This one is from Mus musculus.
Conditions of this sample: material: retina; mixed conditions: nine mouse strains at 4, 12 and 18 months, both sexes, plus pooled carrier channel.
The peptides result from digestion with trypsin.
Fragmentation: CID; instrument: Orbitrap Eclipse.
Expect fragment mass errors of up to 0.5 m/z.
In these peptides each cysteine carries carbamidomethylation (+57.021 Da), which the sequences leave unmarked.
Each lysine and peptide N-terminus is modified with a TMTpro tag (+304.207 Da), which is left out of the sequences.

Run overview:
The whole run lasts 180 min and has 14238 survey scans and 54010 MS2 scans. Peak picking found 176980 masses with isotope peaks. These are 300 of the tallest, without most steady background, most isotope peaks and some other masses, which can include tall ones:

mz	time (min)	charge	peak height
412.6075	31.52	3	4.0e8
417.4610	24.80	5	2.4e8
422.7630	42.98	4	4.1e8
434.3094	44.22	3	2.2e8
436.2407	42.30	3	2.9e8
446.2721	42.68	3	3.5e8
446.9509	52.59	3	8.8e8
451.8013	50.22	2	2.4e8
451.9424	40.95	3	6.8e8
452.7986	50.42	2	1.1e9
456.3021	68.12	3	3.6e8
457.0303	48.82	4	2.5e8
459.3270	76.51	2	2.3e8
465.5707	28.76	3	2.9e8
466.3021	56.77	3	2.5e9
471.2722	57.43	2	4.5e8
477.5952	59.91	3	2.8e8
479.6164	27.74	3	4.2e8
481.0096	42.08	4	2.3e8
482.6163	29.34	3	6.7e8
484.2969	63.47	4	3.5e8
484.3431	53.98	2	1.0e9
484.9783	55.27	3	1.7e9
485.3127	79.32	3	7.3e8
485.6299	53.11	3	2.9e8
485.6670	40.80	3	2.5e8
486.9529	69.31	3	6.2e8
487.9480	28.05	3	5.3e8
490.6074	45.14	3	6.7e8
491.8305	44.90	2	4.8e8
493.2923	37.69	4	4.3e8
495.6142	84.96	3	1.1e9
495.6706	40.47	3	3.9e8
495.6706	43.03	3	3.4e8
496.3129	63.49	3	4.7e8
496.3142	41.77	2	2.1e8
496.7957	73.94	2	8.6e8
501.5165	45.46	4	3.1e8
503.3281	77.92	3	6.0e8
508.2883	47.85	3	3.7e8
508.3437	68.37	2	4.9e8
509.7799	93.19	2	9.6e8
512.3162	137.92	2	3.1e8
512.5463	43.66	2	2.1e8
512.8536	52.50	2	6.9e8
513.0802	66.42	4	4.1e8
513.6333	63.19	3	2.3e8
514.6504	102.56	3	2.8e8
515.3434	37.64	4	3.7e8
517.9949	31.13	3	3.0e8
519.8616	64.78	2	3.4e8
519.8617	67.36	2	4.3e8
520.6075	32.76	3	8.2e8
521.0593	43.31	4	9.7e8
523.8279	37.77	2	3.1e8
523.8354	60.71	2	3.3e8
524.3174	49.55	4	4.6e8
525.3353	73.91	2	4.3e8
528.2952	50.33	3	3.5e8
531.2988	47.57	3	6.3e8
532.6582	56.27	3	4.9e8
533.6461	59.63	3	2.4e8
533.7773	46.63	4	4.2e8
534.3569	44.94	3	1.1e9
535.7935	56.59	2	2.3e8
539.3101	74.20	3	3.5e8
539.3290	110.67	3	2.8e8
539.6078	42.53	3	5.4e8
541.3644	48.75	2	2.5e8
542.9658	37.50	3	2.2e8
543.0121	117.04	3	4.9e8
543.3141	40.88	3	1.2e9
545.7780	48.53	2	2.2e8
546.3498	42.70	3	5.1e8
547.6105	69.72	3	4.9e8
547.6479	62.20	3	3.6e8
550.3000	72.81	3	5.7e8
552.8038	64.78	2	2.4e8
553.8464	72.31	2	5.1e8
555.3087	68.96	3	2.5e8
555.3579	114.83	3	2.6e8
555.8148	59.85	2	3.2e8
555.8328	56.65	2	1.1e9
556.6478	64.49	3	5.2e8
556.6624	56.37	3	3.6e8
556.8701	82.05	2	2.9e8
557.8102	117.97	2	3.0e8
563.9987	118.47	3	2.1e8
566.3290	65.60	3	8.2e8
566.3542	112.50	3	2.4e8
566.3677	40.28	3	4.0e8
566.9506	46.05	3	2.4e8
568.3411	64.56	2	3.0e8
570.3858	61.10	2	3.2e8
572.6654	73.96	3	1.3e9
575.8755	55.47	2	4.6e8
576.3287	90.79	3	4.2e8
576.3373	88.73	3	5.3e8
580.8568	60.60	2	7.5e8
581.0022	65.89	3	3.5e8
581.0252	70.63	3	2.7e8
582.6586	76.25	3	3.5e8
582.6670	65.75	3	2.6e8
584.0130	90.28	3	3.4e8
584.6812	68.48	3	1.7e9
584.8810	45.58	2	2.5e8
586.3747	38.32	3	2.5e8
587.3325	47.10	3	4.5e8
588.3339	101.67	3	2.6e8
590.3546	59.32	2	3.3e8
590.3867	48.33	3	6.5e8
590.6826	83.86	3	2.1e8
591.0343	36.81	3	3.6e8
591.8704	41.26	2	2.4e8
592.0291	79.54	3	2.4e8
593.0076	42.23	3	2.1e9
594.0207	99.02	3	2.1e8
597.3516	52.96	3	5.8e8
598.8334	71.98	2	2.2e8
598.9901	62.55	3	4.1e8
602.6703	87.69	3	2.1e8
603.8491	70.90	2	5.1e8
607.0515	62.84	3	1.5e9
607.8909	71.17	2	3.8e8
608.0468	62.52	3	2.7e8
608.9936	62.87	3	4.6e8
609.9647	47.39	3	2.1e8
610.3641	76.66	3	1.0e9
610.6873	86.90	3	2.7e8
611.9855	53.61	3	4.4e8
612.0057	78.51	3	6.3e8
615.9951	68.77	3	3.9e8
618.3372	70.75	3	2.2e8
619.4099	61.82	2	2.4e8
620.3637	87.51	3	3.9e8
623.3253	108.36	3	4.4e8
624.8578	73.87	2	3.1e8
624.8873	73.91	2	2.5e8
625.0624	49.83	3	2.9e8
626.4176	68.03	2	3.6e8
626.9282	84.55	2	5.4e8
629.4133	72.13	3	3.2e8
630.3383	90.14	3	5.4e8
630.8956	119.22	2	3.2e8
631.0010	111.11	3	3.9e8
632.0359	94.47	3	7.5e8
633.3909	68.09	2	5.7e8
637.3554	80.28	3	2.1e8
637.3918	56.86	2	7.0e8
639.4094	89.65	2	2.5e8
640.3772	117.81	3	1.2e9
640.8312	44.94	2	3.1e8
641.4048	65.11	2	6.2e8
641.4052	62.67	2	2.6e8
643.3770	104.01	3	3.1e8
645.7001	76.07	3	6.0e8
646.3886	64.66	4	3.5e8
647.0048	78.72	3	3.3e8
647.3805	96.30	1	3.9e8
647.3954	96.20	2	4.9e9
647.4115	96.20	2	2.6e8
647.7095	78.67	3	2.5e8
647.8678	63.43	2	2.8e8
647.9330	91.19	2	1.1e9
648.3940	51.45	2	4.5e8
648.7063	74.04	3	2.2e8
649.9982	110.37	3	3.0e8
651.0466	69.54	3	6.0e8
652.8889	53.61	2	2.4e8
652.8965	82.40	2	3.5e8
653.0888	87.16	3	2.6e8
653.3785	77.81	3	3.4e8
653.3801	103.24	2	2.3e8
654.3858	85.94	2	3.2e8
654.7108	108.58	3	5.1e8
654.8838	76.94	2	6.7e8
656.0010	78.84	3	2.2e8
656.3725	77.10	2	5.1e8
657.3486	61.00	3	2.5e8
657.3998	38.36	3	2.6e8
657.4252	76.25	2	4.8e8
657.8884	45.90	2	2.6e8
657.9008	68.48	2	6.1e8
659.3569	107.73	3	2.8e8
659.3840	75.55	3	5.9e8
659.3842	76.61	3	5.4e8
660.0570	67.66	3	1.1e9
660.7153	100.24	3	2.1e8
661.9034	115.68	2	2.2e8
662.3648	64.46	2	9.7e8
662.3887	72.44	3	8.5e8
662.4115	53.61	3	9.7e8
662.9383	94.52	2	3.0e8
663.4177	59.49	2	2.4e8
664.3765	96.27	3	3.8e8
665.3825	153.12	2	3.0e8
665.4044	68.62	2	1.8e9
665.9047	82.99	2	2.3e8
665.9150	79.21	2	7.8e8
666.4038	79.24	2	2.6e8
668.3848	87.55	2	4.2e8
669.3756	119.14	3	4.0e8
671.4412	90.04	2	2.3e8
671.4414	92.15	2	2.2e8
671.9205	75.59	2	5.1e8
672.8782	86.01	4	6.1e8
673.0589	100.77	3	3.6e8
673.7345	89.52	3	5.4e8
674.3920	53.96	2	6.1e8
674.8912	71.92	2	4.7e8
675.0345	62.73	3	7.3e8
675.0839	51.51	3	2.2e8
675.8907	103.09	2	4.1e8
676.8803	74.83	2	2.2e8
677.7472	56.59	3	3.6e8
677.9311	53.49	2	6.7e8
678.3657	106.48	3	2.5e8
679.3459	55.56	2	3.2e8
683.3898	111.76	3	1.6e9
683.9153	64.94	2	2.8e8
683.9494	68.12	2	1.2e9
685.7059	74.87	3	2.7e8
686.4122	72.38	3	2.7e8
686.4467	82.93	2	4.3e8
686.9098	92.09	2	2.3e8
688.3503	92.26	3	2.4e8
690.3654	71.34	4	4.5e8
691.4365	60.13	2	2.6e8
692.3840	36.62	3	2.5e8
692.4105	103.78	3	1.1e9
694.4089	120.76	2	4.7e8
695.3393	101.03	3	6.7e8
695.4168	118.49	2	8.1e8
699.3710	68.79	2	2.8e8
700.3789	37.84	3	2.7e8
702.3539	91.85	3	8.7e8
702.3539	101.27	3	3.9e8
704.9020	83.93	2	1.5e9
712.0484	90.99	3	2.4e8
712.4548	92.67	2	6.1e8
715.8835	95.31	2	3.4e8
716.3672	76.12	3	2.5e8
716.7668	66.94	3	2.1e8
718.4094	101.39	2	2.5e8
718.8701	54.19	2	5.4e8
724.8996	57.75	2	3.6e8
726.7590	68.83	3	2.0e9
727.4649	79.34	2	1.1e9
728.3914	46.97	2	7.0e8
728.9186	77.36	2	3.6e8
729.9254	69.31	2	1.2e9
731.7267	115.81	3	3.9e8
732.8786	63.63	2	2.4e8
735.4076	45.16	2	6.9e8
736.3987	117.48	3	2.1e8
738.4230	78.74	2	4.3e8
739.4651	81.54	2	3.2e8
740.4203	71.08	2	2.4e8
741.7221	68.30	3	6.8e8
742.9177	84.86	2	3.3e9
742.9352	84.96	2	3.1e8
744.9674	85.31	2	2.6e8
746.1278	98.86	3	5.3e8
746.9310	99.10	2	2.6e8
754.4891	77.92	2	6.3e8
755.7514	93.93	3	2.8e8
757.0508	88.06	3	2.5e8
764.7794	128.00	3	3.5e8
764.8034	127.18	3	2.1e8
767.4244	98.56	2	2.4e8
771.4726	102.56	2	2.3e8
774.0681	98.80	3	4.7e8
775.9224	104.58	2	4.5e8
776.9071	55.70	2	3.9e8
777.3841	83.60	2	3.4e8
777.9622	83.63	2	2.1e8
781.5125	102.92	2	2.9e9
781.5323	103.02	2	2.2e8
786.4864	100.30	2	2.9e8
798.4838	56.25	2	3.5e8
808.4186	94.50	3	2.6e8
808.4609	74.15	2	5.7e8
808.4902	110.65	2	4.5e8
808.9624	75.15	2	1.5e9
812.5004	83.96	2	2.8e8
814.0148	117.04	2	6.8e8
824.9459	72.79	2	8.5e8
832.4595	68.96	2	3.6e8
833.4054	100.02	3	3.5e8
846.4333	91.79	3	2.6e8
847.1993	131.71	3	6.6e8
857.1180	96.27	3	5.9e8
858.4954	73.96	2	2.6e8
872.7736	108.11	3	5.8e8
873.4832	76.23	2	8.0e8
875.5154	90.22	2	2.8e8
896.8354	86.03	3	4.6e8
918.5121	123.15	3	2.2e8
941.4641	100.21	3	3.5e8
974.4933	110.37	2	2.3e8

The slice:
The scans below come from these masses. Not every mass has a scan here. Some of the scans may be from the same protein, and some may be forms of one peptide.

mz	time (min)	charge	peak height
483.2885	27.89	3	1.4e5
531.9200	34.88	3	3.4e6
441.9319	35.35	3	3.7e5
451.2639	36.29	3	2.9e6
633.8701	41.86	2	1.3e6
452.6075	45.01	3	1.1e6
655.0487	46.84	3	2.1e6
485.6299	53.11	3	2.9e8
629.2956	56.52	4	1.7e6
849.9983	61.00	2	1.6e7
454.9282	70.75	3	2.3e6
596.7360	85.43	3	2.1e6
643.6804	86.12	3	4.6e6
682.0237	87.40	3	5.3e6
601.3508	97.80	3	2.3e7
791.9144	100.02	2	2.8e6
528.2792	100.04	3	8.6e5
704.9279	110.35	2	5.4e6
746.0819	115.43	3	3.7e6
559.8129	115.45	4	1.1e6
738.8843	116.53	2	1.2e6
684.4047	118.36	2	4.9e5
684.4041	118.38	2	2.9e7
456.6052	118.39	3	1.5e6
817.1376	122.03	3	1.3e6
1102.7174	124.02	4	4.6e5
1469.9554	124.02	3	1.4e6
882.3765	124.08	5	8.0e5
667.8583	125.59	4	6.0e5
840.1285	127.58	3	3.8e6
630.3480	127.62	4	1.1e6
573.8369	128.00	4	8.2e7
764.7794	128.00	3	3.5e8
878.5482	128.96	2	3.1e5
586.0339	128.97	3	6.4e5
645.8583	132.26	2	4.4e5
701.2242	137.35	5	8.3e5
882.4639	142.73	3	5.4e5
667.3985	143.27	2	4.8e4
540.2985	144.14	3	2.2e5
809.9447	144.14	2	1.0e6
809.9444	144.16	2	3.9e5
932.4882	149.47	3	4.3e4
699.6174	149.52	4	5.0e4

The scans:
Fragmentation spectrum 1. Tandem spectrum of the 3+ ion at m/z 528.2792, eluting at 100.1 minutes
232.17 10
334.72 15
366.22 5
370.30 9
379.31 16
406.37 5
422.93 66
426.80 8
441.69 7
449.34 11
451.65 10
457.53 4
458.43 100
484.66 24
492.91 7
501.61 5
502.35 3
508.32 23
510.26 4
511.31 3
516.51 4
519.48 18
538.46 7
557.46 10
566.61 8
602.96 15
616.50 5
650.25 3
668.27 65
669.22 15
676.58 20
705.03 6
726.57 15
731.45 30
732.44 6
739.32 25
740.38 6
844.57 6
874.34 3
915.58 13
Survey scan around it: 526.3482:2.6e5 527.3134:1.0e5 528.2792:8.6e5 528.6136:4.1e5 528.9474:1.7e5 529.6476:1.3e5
Matched peaks:
232.17  y2
334.72  y5^2
370.30  y6^2
379.31  y3
406.37  b1
422.93  b5^2
426.80  y7^2
449.34  b6-H2O^2
458.43  b6^2
484.66  y8^2
508.32  y4
538.46  b7^2
602.96  b8^2
616.50  b3
650.25  y5-H2O
668.27  y5
669.22  y5 iso1
676.58  b9^2
705.03  b10^2
731.45  b4
732.44  b4 iso1
739.32  y6
740.38  y6 iso1
844.57  b5
915.58  b6
Peptide call: TPLDLACEFGR [near certain, 99%]

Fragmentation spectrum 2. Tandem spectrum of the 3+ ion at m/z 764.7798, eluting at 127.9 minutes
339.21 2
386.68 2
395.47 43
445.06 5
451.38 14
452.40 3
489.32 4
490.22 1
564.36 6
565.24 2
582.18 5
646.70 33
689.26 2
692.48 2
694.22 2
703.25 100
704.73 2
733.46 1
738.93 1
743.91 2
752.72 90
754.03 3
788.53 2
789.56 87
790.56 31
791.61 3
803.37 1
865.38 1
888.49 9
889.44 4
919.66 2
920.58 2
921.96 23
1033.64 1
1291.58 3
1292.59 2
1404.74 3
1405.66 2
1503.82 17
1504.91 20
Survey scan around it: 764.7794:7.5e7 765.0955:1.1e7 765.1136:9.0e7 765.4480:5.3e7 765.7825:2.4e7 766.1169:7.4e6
Matched peaks:
395.47  y4^2
445.06  y5^2
451.38  y1
452.40  y1 iso1
489.32  b2
490.22  b2 iso1
564.36  y2
565.24  y2 iso1
646.70  b8^2
692.48  y3
703.25  b9^2
733.46  b4
752.72  b10^2
789.56  y4
790.56  y4 iso1
888.49  y5
889.44  y5 iso1
921.96  b13^2
1033.64  b6
1291.58  b8
1292.59  b8 iso1
1404.74  b9
1405.66  b9 iso1
1503.82  b10
1504.91  b10 iso1
Peptide call: ALPFWNEEIVPQIK [near certain, 99%]

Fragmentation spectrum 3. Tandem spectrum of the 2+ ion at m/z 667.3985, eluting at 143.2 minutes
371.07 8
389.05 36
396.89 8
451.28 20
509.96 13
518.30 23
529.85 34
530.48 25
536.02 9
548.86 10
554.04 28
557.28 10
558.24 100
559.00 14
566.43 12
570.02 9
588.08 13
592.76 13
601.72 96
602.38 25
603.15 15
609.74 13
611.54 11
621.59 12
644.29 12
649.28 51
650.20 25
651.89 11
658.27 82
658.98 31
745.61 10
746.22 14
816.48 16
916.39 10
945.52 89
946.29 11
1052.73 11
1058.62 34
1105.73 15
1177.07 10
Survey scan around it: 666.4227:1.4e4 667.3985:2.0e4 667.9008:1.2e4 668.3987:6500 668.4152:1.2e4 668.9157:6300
Matched peaks:
389.05  y4
518.30  y5
658.27  prec-H2O^2
816.48  b5
916.39  y9
945.52  b6
1058.62  b7
Peptide call: LLDVAELGSL [near certain, 99%]

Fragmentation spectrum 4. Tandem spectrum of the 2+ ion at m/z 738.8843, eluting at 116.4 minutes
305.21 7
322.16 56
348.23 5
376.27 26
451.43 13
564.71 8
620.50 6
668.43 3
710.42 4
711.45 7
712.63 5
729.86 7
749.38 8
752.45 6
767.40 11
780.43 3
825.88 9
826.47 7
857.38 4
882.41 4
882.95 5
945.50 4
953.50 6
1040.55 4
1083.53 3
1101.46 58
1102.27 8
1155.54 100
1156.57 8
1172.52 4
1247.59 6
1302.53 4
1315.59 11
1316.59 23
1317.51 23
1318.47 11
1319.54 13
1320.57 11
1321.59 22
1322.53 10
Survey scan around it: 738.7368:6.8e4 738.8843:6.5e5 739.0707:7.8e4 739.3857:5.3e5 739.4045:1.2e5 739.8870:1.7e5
Matched peaks:
305.21  y2-NH3
322.16  y2
348.23  a1
376.27  b1
620.50  b3
710.42  y5
729.86  prec-H2O^2
749.38  b4-H2O
767.40  b4
857.38  y6
953.50  b5
1040.55  b6
1083.53  y8-H2O
1101.46  y8
1102.27  y8 iso1
1155.54  b7
1156.57  b7 iso1
1302.53  b8
Peptide call: APFFWSDFR [near certain, 99%]

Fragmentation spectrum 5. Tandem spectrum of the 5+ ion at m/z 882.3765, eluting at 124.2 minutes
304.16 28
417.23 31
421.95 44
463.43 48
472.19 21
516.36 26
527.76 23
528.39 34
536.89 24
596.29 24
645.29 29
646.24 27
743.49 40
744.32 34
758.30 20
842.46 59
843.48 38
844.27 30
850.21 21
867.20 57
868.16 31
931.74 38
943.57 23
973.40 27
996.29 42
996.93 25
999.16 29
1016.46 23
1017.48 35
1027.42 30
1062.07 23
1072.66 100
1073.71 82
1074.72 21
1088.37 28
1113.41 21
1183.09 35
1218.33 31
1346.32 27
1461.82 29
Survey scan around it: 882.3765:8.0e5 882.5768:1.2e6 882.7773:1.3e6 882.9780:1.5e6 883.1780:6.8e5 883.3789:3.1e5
Matched peaks:
304.16  y2
417.23  y3
421.95  b4^2
516.36  y4
536.89  b6^2
596.29  b2
645.29  y5
743.49  b3
758.30  y6
842.46  b4
843.48  b4 iso1
943.57  b5
996.29  y16^2
1016.46  y8
1072.66  b6
1073.71  b6 iso1
Peptide call: YQFVTEPEDEEDEEDEEEEEDDEDLEELEVLER [very likely, 90%]

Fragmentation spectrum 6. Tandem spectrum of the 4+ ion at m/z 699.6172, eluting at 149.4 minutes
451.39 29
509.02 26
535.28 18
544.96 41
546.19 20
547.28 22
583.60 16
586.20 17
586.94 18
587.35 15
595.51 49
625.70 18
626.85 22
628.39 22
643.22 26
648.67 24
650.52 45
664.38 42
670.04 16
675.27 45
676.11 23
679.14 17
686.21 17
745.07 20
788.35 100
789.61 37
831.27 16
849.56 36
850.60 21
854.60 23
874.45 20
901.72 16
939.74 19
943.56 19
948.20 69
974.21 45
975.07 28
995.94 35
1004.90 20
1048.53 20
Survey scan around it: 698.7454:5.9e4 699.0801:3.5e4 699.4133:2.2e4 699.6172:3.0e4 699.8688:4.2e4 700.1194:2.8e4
Matched peaks:
451.39  y7^2
535.28  b2
675.27  y5
676.11  y5 iso1
788.35  y6
849.56  b5
850.60  b5 iso1
854.60  y14^2
874.45  b14^2
948.20  b15^2
974.21  y17^2
1048.53  y8
Peptide call: MVISNPAATQSDIDFLIEEIER [very likely, 90%]

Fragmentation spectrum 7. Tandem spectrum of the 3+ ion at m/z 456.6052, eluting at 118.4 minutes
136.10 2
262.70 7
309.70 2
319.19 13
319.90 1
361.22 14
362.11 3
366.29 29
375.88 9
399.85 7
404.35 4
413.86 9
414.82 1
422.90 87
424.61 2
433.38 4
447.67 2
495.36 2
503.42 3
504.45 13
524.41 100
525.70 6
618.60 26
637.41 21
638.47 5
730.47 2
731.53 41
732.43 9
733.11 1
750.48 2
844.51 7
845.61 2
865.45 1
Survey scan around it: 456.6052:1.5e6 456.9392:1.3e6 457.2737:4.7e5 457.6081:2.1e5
Matched peaks:
136.10  imm Y
262.70  y3^2
319.19  y4^2
361.22  y2
362.11  y2 iso1
366.29  b4^2
375.88  y5^2
404.35  b1
413.86  b5-H2O^2
422.90  b5^2
433.38  y6^2
503.42  b2
504.45  b6^2
524.41  y3
618.60  b3
637.41  y4
638.47  y4 iso1
731.53  b4
732.43  b4 iso1
750.48  y5
844.51  b5
845.61  b5 iso1
Peptide call: VVDLLYWR [near certain, 99%]

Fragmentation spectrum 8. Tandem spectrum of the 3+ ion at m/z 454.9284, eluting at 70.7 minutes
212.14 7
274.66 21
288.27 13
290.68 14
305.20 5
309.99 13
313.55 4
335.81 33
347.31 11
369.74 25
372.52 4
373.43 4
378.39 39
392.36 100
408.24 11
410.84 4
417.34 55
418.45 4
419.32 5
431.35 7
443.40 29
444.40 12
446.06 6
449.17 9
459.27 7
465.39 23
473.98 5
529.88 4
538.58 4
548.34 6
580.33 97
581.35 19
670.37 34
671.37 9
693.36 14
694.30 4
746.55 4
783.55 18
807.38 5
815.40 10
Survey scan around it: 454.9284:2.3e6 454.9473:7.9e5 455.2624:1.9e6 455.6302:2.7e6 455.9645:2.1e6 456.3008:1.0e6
Matched peaks:
288.27  y2
290.68  y4^2
335.81  b4^2
347.31  y5^2
392.36  b5^2
417.34  y3
418.45  y3 iso1
431.35  a2
449.17  prec-H2O^3
459.27  b2
473.98  b6^2
580.33  y4
581.35  y4 iso1
670.37  b4
671.37  b4 iso1
693.36  y5
694.30  y5 iso1
783.55  b5
807.38  y6
Peptide call: PGPNIYELR [near certain, 99%]

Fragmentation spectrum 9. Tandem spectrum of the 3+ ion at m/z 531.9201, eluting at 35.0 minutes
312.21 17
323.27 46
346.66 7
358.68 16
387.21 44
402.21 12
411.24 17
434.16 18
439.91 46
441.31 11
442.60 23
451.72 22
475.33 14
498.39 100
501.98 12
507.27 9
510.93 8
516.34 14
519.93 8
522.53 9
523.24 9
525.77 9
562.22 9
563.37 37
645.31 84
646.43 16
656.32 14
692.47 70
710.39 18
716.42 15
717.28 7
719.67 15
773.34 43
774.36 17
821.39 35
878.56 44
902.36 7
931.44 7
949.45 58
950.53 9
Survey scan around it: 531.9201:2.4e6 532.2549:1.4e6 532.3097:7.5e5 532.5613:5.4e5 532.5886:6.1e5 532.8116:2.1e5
Matched peaks:
312.21  y2
323.27  y5^2
346.66  b3^2
358.68  y6^2
387.21  y7^2
434.16  b1
439.91  b5^2
441.31  y3
451.72  y8^2
475.33  b6^2
498.39  y4
507.27  y9-H2O^2
516.34  y9^2
563.37  b2
645.31  y5
646.43  y5 iso1
692.47  b3
710.39  b10^2
716.42  y6
717.28  y6 iso1
773.34  y7
774.36  y7 iso1
821.39  b4
878.56  b5
902.36  y8
931.44  b6-H2O
949.45  b6
950.53  b6 iso1
Peptide call: EEEEGAFGEHR [near certain, 99%]

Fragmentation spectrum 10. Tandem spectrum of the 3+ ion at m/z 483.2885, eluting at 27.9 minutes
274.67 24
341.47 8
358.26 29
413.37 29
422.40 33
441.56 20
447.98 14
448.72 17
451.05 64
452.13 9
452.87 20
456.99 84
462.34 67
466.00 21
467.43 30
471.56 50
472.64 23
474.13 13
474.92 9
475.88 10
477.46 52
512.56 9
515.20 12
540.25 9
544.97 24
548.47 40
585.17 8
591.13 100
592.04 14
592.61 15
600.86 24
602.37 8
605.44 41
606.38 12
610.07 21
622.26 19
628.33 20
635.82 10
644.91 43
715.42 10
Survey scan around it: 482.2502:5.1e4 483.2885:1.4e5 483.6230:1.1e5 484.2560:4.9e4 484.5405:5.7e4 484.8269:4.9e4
Matched peaks:
358.26  b4^2
422.40  b5^2
451.05  b6^2
477.46  prec-H2O^3
548.47  y2
605.44  y3
606.38  y3 iso1
628.33  b3
715.42  b4
Peptide call: VSHSQGPK [very likely, 95%]

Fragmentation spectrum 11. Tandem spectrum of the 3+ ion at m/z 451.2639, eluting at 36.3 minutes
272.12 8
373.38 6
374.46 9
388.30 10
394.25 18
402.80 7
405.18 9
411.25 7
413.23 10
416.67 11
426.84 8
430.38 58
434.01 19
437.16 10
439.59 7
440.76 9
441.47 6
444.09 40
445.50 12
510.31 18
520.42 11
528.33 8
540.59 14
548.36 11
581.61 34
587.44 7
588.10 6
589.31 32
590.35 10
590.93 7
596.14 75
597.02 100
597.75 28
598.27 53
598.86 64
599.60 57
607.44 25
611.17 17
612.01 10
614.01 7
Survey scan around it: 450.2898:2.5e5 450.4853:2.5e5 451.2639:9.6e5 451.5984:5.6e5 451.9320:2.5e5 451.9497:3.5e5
Matched peaks:
272.12  y2
373.38  y6^2
411.25  y3-NH3
413.23  b5^2
445.50  prec-H2O^3
520.42  b2
607.44  b3
Peptide call: SQSFAVRPR [near certain, 99%]

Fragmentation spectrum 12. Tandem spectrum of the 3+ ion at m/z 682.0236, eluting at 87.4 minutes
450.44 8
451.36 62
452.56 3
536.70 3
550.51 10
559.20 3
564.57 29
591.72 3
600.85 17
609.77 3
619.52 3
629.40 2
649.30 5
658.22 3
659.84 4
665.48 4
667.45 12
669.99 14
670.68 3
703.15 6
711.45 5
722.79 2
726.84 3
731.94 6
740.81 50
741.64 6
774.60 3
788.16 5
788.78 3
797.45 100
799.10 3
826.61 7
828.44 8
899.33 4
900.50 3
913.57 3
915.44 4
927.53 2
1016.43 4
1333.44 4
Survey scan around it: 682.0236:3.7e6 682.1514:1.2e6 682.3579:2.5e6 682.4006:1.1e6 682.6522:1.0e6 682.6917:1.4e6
Matched peaks:
451.36  y1
452.56  y1 iso1
550.51  b8-H2O^2
564.57  y2
600.85  b9-H2O^2
609.77  b9^2
665.48  b4
667.45  b10^2
711.45  y3
731.94  b11-H2O^2
740.81  b11^2
797.45  b12^2
826.61  y4
828.44  b5
915.44  b6
927.53  y5
1016.43  b7
1333.44  b10
Peptide call: DMGGYSTTTDFIK [near certain, 99%]

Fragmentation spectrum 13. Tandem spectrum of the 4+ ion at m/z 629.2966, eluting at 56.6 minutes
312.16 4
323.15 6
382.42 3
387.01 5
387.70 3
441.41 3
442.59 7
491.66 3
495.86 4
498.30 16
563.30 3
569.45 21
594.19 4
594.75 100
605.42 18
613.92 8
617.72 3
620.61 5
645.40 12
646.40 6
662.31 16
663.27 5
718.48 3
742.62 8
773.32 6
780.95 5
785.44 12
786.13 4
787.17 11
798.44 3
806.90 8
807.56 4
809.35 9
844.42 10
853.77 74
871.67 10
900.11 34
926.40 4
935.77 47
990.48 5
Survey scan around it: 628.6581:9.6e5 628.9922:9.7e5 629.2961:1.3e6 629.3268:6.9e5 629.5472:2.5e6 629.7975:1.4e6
Compared with scan 9, the neutral mass is about 920.42 Da heavier. The peaks in common include that scan's y2, y3, y4, y5^2 and y7. Moved by the same mass, divided by the ion's charge: scan 9's b3^2 to 806.90 (b11^2 here), b5^2 to 900.11 (b13^2 here), b6^2 to 935.77 (b14^2 here).
Matched peaks:
312.16  y2
323.15  y5^2
441.41  y3
498.30  y4
569.45  y14^3
605.42  b3
645.40  y5 or y11^2
662.31  b4
663.27  b4 iso1
742.62  b10^2
773.32  y7
806.90  b11^2
809.35  b5
844.42  y14-H2O^2
853.77  y14^2
871.67  b12^2
900.11  b13^2
935.77  b14^2
Peptide call: NAN(+0.98)GFPYREEEEGAFGEHR [likely, 70%] or N(+0.98)ANGFPYREEEEGAFGEHR [long shot, 25%]
Positional isomers that this scan does not fully resolve.

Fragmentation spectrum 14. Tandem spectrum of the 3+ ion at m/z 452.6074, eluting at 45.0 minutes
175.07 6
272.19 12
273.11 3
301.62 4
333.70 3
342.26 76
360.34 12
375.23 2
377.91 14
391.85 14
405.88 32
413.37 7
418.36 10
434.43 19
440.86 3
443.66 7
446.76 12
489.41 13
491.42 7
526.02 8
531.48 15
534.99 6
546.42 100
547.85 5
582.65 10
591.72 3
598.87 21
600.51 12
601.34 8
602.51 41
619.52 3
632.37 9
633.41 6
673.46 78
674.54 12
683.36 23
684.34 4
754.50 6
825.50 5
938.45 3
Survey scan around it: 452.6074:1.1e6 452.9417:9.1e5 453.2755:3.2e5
Matched peaks:
175.07  y1
342.26  y6^2
375.23  y3
377.91  y7^2
405.88  b5^2
413.37  y8^2
418.36  b1
434.43  b6^2
446.76  prec-H2O^3
489.41  y4
491.42  b7^2
526.02  b8-H2O^2
531.48  b2
534.99  b8^2
546.42  y5
582.65  b9-H2O^2
591.72  b9^2
602.51  b3
673.46  b4
674.54  b4 iso1
683.36  y6
684.34  y6 iso1
754.50  y7
825.50  y8
938.45  y9
Peptide call: LIAAHGNSLR [near certain, 99%]

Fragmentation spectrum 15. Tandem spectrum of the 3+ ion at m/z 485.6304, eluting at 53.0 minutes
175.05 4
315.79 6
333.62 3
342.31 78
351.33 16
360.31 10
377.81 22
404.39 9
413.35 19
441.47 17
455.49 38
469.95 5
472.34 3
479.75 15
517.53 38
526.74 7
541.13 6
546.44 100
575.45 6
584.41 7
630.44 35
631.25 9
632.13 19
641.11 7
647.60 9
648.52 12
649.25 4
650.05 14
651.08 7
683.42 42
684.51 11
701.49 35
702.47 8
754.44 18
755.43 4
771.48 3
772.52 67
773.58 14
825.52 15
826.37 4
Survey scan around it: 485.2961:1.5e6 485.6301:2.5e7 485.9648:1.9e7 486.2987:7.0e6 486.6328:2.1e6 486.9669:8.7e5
Relative to scan 14, this peptide measures about 99.07 Da heavier. Shared peaks include that scan's y1, y5, y6, y6^2, y7, y8 and y8^2. Shifted by that mass, divided by the ion's charge: that scan's b1 to 517.53 (b2 here), b2 to 630.44 (b3 here), b3 to 701.49 (b4 here), b4 to 772.52 (b5 here), b5^2 to 455.49 (b6^2 here).
Matched peaks:
175.05  y1
342.31  y6^2
351.33  y10^3 or b4^2
377.81  y7^2 or b5-H2O^2
404.39  b1
413.35  y8^2
455.49  b6^2
469.95  y9^2
472.34  y4-NH3
479.75  prec-H2O^3
517.53  b2
526.74  y10^2
541.13  b8^2
546.44  y5
575.45  b9-H2O^2
584.41  b9^2
630.44  b3
631.25  b3 iso1
632.13  b10-H2O^2
641.11  b10^2
683.42  y6
684.51  y6 iso1
701.49  b4
702.47  b4 iso1
754.44  y7
755.43  y7 iso1
772.52  b5
773.58  b5 iso1
825.52  y8
826.37  y8 iso1
Peptide call: VLIAAHGNSLR [near certain, 99%]

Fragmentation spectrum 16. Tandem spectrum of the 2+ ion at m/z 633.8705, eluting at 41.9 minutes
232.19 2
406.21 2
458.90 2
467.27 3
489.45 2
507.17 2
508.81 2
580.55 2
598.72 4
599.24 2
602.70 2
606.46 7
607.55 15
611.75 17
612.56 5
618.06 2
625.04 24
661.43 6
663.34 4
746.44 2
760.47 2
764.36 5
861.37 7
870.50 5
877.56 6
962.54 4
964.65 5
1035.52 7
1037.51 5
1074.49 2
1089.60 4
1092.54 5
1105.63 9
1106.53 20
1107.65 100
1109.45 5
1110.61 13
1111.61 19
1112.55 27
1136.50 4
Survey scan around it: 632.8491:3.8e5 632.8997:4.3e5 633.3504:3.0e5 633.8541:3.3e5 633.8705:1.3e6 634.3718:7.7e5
Matched peaks:
406.21  b1
489.45  b2-H2O
507.17  b2
606.46  b3
625.04  prec-H2O^2
661.43  y6
663.34  b4
746.44  b5-H2O
760.47  y7
764.36  b5
861.37  y8
877.56  b6
964.65  b7
1074.49  b8-H2O
1092.54  b8
Peptide call: TTVGTLSQR [near certain, 99%]

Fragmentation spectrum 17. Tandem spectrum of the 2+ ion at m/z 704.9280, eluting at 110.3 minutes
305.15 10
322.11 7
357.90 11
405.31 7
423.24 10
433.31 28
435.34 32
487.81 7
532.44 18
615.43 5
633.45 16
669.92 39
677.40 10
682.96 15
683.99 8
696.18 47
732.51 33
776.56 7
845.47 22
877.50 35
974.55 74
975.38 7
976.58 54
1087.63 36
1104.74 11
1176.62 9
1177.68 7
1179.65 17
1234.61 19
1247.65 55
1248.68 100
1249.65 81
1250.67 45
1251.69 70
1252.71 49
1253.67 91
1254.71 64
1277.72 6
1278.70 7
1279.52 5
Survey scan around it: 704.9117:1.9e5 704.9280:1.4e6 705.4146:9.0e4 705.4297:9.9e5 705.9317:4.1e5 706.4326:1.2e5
Matched peaks:
305.15  y2-NH3
322.11  y2
405.31  a1
433.31  b1
435.34  y3
532.44  b2
615.43  b3-H2O
633.45  b3
677.40  y5
696.18  prec-H2O^2
732.51  b4
776.56  y6
845.47  b5
877.50  y7
974.55  b6
975.38  b6 iso1
976.58  y8
1087.63  b7
1234.61  b8
Peptide call: QVTVLELFR [near certain, 99%]

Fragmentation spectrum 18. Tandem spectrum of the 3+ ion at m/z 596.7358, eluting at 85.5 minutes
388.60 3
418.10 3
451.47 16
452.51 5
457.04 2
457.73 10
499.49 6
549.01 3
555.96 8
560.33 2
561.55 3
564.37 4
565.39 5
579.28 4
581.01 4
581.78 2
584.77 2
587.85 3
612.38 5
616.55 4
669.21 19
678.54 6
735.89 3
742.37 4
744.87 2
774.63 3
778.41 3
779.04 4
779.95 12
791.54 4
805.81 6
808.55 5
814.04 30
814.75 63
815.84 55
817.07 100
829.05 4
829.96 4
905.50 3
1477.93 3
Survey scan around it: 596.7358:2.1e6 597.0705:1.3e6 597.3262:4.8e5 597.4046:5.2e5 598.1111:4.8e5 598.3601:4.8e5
Matched peaks:
451.47  y1
499.49  y3^2
555.96  y4^2
565.39  b2
612.38  y5^2
669.21  y6^2
678.54  b3
791.54  b4
905.50  b5
Peptide call: FLLINKK [very likely, 90%]

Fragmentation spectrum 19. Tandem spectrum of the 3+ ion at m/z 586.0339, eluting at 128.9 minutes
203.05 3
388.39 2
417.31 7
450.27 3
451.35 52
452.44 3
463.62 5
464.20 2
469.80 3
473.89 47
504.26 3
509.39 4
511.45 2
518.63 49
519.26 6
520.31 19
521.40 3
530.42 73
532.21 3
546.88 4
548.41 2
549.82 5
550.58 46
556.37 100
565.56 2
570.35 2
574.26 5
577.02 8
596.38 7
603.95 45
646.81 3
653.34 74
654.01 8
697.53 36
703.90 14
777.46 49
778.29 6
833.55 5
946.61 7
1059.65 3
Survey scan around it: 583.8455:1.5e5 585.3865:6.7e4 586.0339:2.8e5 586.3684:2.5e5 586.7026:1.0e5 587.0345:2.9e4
Matched peaks:
417.31  b5^2
451.35  y1
452.44  y1 iso1
473.89  b6^2
520.31  y6^2
530.42  b7^2
550.58  y2
603.95  b8^2
653.34  b9^2
697.53  y3
833.55  b5
946.61  b6
1059.65  b7
Peptide call: SNIVDLLFVK [near certain, 99%]

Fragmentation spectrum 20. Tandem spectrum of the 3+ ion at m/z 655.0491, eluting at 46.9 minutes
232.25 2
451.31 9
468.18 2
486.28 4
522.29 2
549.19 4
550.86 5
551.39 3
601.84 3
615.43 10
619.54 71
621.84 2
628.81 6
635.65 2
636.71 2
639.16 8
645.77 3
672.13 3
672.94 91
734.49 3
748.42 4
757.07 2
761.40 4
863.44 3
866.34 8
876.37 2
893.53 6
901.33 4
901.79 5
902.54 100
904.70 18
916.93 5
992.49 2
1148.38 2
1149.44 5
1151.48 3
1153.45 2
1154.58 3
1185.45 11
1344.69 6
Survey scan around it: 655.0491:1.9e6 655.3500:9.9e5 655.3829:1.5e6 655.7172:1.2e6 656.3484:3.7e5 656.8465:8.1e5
Matched peaks:
451.31  y1
468.18  b1
486.28  b3^2
522.29  y2
550.86  b4^2
615.43  b5^2
619.54  y3
672.94  b6^2
734.49  y4
863.44  y5
992.49  y6
1344.69  b6
Peptide call: YKAEEDPAK [near certain, 99%]

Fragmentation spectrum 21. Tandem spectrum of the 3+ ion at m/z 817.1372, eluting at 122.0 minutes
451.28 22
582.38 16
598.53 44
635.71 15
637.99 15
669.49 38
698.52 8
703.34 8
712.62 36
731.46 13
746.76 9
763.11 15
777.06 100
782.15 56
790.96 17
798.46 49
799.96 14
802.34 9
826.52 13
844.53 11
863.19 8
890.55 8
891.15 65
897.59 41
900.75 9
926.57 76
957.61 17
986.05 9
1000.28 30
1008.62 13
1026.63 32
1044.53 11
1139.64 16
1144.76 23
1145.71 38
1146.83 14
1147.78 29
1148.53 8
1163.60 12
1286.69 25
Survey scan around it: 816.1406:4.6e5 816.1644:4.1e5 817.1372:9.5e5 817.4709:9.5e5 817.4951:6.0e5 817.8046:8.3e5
Matched peaks:
451.28  y1
582.38  y7^2
598.53  y2
635.71  y14^3
637.99  y8-H2O^2
669.49  y3
712.62  b10^2
731.46  b4
746.76  y10^2
777.06  b11^2
798.46  y4
826.52  b12^2 or b5-H2O
844.53  b5
891.15  b13^2
897.59  y5
926.57  b14^2
957.61  b6
1000.28  b15^2
1008.62  y6-H2O
1026.63  y6
1044.53  b7
1163.60  y7
1286.69  b9
Peptide call: LQGQLLSIEHEVEAFK [near certain, 99%]

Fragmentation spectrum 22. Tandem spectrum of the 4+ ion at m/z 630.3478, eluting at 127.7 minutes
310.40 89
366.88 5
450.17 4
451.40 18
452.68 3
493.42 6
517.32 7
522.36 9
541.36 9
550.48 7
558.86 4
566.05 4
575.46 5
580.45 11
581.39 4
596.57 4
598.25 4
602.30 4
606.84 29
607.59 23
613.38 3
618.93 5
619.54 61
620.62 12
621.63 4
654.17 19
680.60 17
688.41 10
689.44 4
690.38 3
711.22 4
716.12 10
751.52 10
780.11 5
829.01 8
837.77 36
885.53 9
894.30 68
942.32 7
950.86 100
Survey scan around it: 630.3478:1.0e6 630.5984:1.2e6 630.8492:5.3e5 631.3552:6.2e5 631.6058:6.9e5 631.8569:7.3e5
Matched peaks:
310.40  y3^2
366.88  y4^2
451.40  y1
517.32  b2-H2O
522.36  y2
580.45  y8^2
606.84  b8^2
619.54  y3
620.62  y3 iso1
654.17  y9^2
680.60  b9^2
716.12  b10^2
751.52  b4
780.11  b11^2
837.77  b12^2
894.30  b13^2
950.86  b14^2
Peptide call: TETDFSNLFAQDLLPAK [near certain, 99%]

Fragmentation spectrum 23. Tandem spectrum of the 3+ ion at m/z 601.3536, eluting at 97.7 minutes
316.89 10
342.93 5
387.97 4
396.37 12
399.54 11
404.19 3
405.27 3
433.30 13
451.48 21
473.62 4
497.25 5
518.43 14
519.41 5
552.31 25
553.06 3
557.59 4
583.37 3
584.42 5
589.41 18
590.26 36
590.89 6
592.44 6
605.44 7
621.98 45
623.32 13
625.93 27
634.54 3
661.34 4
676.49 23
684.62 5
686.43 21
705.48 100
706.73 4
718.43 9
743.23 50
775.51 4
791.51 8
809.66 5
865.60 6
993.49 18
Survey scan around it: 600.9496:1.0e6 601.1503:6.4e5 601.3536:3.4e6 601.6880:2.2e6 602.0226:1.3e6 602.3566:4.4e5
Matched peaks:
405.27  y4^2
433.30  b6^2 or y1-H2O
451.48  y1
497.25  b7^2
552.31  y2
590.26  b3 or b8^2
605.44  y3-H2O
623.32  y3
625.93  b9^2
661.34  b4
676.49  b10^2
705.48  y10^2
718.43  b5
791.51  y4-H2O
865.60  b6
993.49  b7
Peptide call: SVVAGFQWATK [near certain, 99%]

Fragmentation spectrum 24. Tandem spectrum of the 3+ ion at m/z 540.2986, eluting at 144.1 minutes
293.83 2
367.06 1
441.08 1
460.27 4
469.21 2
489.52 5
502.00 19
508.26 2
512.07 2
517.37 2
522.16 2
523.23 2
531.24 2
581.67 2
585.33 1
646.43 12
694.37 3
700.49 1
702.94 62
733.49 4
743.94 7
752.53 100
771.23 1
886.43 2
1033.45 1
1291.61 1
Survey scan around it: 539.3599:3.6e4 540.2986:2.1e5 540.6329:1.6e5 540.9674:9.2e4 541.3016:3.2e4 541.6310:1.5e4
Relative to scan 2, the neutral mass is about 673.44 Da lighter. Shared peaks include that scan's b2, b4, b8, b8^2, b9^2 and b10^2.
Matched peaks:
460.27  b5^2
489.52  b2
646.43  b8^2
702.94  b9^2
733.49  b4
752.53  b10^2
886.43  y7
1291.61  b8
Peptide call: ALPFWNEEIVP [very likely, 90%]

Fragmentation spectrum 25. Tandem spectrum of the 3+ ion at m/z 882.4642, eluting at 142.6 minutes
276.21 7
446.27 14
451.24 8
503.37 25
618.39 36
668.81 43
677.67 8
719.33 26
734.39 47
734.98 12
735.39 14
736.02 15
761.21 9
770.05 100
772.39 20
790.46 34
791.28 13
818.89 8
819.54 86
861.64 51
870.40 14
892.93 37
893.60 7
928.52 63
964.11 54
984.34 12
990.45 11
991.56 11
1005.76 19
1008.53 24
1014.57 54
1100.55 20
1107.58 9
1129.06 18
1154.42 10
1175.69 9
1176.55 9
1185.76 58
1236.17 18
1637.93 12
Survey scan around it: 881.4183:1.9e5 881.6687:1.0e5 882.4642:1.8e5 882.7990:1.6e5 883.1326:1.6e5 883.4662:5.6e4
Matched peaks:
276.21  y2
446.27  y4
503.37  y5
618.39  y6
719.33  y7
761.21  b11-H2O^2
770.05  b11^2
772.39  y8-H2O
790.46  y8
791.28  y8 iso1
818.89  y16-H2O^2
819.54  b12^2
861.64  y9
892.93  b13^2
928.52  b14^2
964.11  b15^2
990.45  y10-H2O
991.56  b6
1005.76  b16-H2O^2
1008.53  y10
1014.57  b16^2
1100.55  b18^2
1107.58  y11
1129.06  b19^2
1185.76  b20^2
1236.17  b21^2
1637.93  b12
Peptide call: DQDLNTYSLLAVFAATDGGITR [near certain, 99%]

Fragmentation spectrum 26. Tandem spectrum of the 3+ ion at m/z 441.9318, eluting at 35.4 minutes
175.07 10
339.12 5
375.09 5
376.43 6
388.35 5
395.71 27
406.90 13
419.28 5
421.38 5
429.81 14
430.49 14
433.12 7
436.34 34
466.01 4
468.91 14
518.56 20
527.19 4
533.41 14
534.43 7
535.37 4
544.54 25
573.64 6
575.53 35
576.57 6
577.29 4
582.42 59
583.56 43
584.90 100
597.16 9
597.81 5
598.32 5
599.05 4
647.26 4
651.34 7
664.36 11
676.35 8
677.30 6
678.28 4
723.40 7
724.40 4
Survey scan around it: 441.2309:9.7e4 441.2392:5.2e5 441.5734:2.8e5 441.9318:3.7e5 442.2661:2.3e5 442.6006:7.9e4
Matched peaks:
175.07  y1
388.35  y3
436.34  prec-H2O^3
468.91  b6^2
518.56  b2 or b7^2
544.54  y5
575.53  b8^2
Peptide call: RGYVGVVNR [very likely, 95%]

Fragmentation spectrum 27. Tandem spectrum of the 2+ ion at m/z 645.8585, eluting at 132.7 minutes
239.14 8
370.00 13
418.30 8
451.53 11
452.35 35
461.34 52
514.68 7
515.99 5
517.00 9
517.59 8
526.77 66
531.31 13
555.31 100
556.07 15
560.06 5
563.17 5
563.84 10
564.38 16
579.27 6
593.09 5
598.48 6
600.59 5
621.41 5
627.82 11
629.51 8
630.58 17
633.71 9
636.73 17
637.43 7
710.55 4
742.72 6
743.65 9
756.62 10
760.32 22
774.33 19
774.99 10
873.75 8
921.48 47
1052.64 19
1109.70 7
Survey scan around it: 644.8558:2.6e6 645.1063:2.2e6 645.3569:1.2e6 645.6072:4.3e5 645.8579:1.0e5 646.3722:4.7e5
Matched peaks:
239.14  y2
370.00  y3
418.30  b1
517.00  y4
531.31  b2
630.58  b3
636.73  prec-H2O^2
756.62  b5-H2O
760.32  y7
774.33  b5
921.48  b6
1052.64  b7
1109.70  b8
Peptide call: IIVGSFMGY [near certain, 99%]

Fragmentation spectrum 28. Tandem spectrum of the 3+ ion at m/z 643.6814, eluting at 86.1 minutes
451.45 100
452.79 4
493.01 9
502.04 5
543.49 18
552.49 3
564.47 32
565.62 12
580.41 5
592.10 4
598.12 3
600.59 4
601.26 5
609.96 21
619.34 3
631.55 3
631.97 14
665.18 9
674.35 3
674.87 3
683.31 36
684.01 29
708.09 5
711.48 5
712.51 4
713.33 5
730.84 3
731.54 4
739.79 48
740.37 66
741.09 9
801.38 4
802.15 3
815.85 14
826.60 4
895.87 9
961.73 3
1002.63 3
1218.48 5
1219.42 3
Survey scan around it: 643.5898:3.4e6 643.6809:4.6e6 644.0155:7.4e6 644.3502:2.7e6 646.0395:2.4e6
Against scan 12, the neutral mass is about 115.03 Da lighter. Shared peaks include that scan's y2, y3 and y4. Moved by the same mass, divided by the ion's charge: scan 12's b5 to 713.33 (b4 here), b9^2 to 552.49 (b8^2 here), b10 to 1218.48 (b9 here), b10^2 to 609.96 (b9^2 here), b11^2 to 683.31 (b10^2 here).
Matched peaks:
451.45  y1 or b6^2
493.01  b7-H2O^2 or b2
502.04  b7^2
543.49  b8-H2O^2
552.49  b8^2
564.47  y2
609.96  b9^2
674.35  b10-H2O^2
683.31  b10^2
711.48  y3
713.33  b4
730.84  b11-H2O^2
739.79  b11^2
826.60  y4
1002.63  b7
1218.48  b9
1219.42  b9 iso1
Peptide call: MGGYSTTTDFIK [near certain, 99%]

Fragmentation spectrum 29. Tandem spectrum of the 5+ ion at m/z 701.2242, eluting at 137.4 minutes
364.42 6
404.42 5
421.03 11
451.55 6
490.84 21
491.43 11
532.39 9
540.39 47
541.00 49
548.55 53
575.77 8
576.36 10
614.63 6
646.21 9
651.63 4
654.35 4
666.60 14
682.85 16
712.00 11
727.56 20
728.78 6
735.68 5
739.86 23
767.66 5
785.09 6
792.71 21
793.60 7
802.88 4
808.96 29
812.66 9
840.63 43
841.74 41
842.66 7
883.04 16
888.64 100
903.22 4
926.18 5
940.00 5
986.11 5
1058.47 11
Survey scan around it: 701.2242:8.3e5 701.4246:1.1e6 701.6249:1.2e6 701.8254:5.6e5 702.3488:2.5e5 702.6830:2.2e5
Matched peaks:
404.42  b1
421.03  b5^2
451.55  y1
490.84  y3^2
540.39  y4^2
548.55  y2
614.63  b3
651.63  y12^3
682.85  y7^2
727.56  b4
785.09  y16^3
812.66  y9^2 or a5
840.63  b5
888.64  y19^3
926.18  y20^3
Peptide call: VPLLLPNVSALESQIEMGNIVKPK [near certain, 99%]

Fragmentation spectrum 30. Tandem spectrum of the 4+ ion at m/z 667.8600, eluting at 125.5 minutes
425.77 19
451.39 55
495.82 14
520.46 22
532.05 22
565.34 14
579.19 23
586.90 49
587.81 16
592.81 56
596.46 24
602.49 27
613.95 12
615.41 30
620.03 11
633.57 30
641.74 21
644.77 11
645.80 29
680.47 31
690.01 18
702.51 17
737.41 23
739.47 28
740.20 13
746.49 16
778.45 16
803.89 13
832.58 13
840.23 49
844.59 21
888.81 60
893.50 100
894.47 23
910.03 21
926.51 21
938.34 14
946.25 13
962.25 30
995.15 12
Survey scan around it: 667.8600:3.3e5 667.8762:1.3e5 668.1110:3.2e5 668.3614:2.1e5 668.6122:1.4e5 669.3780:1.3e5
Matched peaks:
425.77  y5^2
451.39  y1
565.34  y2
615.41  b2
680.47  y3
737.41  y4 or b9-H2O^2
746.49  b9^2
778.45  b3
832.58  y5-H2O
840.23  y12^2
844.59  b11-H2O^2
888.81  y13^2
893.50  b4
894.47  b4 iso1
910.03  b12^2
946.25  y14^2
995.15  b14^2
Peptide call: FYYDPPEFQTIIIGDNK [near certain, 99%]

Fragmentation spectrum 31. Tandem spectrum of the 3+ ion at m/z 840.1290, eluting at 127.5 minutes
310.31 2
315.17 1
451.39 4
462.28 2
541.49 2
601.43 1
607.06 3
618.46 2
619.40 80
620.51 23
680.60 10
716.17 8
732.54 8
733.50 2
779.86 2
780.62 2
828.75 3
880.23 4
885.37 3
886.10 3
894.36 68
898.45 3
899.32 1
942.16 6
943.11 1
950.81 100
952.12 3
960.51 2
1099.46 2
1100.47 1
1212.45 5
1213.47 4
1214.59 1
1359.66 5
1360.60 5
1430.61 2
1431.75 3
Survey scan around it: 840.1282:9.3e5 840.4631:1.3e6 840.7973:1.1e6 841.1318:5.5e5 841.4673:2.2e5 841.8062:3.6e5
The same neutral mass as scan 22, in a different charge state and at about the same time. The peaks in common include that scan's b8^2, b9^2, b10^2, b13^2, b14^2, y1 and y3.
Matched peaks:
451.39  y1
601.43  y3-H2O
607.06  b8^2
619.40  y3
620.51  y3 iso1
680.60  b9^2
716.17  b10^2
732.54  y4
733.50  y4 iso1
894.36  b13^2
898.45  b5
899.32  b5 iso1
950.81  b14^2
1359.66  b9
1360.60  b9 iso1
1430.61  b10
Peptide call: TETDFSNLFAQDLLPAK [near certain, 99%]

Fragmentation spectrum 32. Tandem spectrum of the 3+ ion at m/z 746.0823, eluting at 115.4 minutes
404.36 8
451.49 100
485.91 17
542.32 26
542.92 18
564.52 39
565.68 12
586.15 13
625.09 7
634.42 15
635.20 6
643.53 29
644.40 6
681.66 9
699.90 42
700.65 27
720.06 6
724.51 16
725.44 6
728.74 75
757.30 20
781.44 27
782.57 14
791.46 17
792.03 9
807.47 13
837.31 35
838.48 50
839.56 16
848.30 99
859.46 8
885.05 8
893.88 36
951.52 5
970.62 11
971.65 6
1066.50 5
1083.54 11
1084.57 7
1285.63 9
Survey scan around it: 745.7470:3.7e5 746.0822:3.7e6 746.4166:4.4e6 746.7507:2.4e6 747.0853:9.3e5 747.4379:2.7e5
Matched peaks:
404.36  b1
451.49  y1
485.91  b6^2
542.32  b7^2
564.52  y2
565.68  y2 iso1
586.15  b8^2
625.09  y9-H2O^2
643.53  b9^2
699.90  b10^2
724.51  y3
725.44  y3 iso1
728.74  b11^2
757.30  b12^2
781.44  y4
782.57  y4 iso1
807.47  b5
837.31  b13^2
838.48  y5
839.56  y5 iso1
893.88  b14^2
951.52  y6
970.62  b6
971.65  b6 iso1
1066.50  y7
1083.54  b7
1084.57  b7 iso1
1285.63  b9
Peptide call: VFANAYLSDLGGCIK [near certain, 99%]

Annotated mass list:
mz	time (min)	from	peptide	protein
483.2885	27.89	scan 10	VSHSQGPK	Gtf3c1
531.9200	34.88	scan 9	EEEEGAFGEHR	Map2
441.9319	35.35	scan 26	RGYVGVVNR	Dnm3
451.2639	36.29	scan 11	SQSFAVRPR	Caskin1
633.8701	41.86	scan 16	TTVGTLSQR	Psmd7
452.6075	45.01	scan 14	LIAAHGNSLR	Pgam1 (or a close relative)
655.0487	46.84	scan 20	YKAEEDPAK	Pitpna
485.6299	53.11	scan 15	VLIAAHGNSLR	Pgam1 (or a close relative)
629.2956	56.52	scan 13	NAN(+0.98)GFPYREEEEGAFGEHR (site uncertain)	Map2
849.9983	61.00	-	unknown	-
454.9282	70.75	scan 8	PGPNIYELR	Nipsnap2
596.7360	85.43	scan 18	FLLINKK	Slc2a3
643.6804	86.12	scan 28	MGGYSTTTDFIK	Idh3b
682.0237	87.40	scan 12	DMGGYSTTTDFIK	Idh3b
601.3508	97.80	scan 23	SVVAGFQWATK	Eef2
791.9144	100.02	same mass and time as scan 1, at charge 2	TPLDLACEFGR	Caskin1 (or a close relative)
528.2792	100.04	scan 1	TPLDLACEFGR	Caskin1 (or a close relative)
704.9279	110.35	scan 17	QVTVLELFR	Slc2a3
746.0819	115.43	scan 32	VFANAYLSDLGGCIK	Aldh1a1
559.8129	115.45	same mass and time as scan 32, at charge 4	VFANAYLSDLGGCIK	Aldh1a1
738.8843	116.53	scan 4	APFFWSDFR	Slc4a10
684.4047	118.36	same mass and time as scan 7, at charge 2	VVDLLYWR	Rtn4
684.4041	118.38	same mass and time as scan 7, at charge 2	VVDLLYWR	Rtn4
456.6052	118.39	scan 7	VVDLLYWR	Rtn4
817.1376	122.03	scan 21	LQGQLLSIEHEVEAFK	Dnm3
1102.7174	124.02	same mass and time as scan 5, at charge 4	YQFVTEPEDEEDEEDEEEEEDDEDLEELEVLER	Rtn4
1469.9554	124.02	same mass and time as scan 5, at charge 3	YQFVTEPEDEEDEEDEEEEEDDEDLEELEVLER	Rtn4
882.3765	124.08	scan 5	YQFVTEPEDEEDEEDEEEEEDDEDLEELEVLER	Rtn4
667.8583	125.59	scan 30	FYYDPPEFQTIIIGDNK	Hpf1
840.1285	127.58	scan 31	TETDFSNLFAQDLLPAK	Gad1
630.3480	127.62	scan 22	TETDFSNLFAQDLLPAK	Gad1
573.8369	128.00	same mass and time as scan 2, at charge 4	ALPFWNEEIVPQIK	Pgam1
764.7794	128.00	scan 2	ALPFWNEEIVPQIK	Pgam1
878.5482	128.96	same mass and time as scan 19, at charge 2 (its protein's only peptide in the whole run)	SNIVDLLFVK	Cnnm2 (rests on one peptide)
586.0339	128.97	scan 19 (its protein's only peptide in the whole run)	SNIVDLLFVK	Cnnm2 (rests on one peptide)
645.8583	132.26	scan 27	IIVGSFMGY	Bbs9
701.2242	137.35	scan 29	VPLLLPNVSALESQIEMGNIVKPK	Rtn4
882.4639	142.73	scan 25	DQDLNTYSLLAVFAATDGGITR	Cacna2d2
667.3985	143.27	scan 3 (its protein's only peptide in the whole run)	LLDVAELGSL	Lrg1 (rests on one peptide)
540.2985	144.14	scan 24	ALPFWNEEIVP	Pgam1
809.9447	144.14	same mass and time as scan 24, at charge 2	ALPFWNEEIVP	Pgam1
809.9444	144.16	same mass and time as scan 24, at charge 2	ALPFWNEEIVP	Pgam1
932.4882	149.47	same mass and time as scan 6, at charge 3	MVISNPAATQSDIDFLIEEIER	Gad1
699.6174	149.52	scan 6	MVISNPAATQSDIDFLIEEIER	Gad1

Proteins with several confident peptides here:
- Scans 1 and 11: 2 peptides of Caskin-1 (Caskin1, Q6P9K8). These scans cover residues 150-160 and 935-943 of its 1431 residues. 1 of the peptides could also come from a close relative.
- Scans 2, 14, 15 and 24: 4 peptides of Phosphoglycerate mutase 1 (Pgam1, Q9DBJ1). These scans cover residues 163-176 and 181-191 of its 254 residues. 2 of the peptides could also come from a close relative.
- Scans 5, 7 and 29: 3 peptides of Reticulon-4 (Rtn4, Q99P72). These scans cover residues 26-58, 918-941 and 975-982 of its 1162 residues.
- Scans 6, 22 and 31: 2 peptides of Glutamate decarboxylase 1 (Gad1, P48318). These scans cover residues 90-106 and 567-588 of its 593 residues.
- Scans 9 and 13: 2 peptides of Microtubule-associated protein 2 (Map2, P20357). These scans cover residues 44-62 of its 1828 residues.
- Scans 12 and 28: 2 peptides of Isocitrate dehydrogenase [NAD] subunit, mitochondrial (Idh3b, Q91VA7). These scans cover residues 361-373 of its 384 residues.
- Scans 17 and 18: 2 peptides of Solute carrier family 2, facilitated glucose transporter member 3 (Slc2a3, P32037). These scans cover residues 211-217 and 254-262 of its 493 residues.
- Scans 21 and 26: 2 peptides of Dynamin-3 (Dnm3, Q8BZ98). These scans cover residues 229-237 and 300-315 of its 863 residues.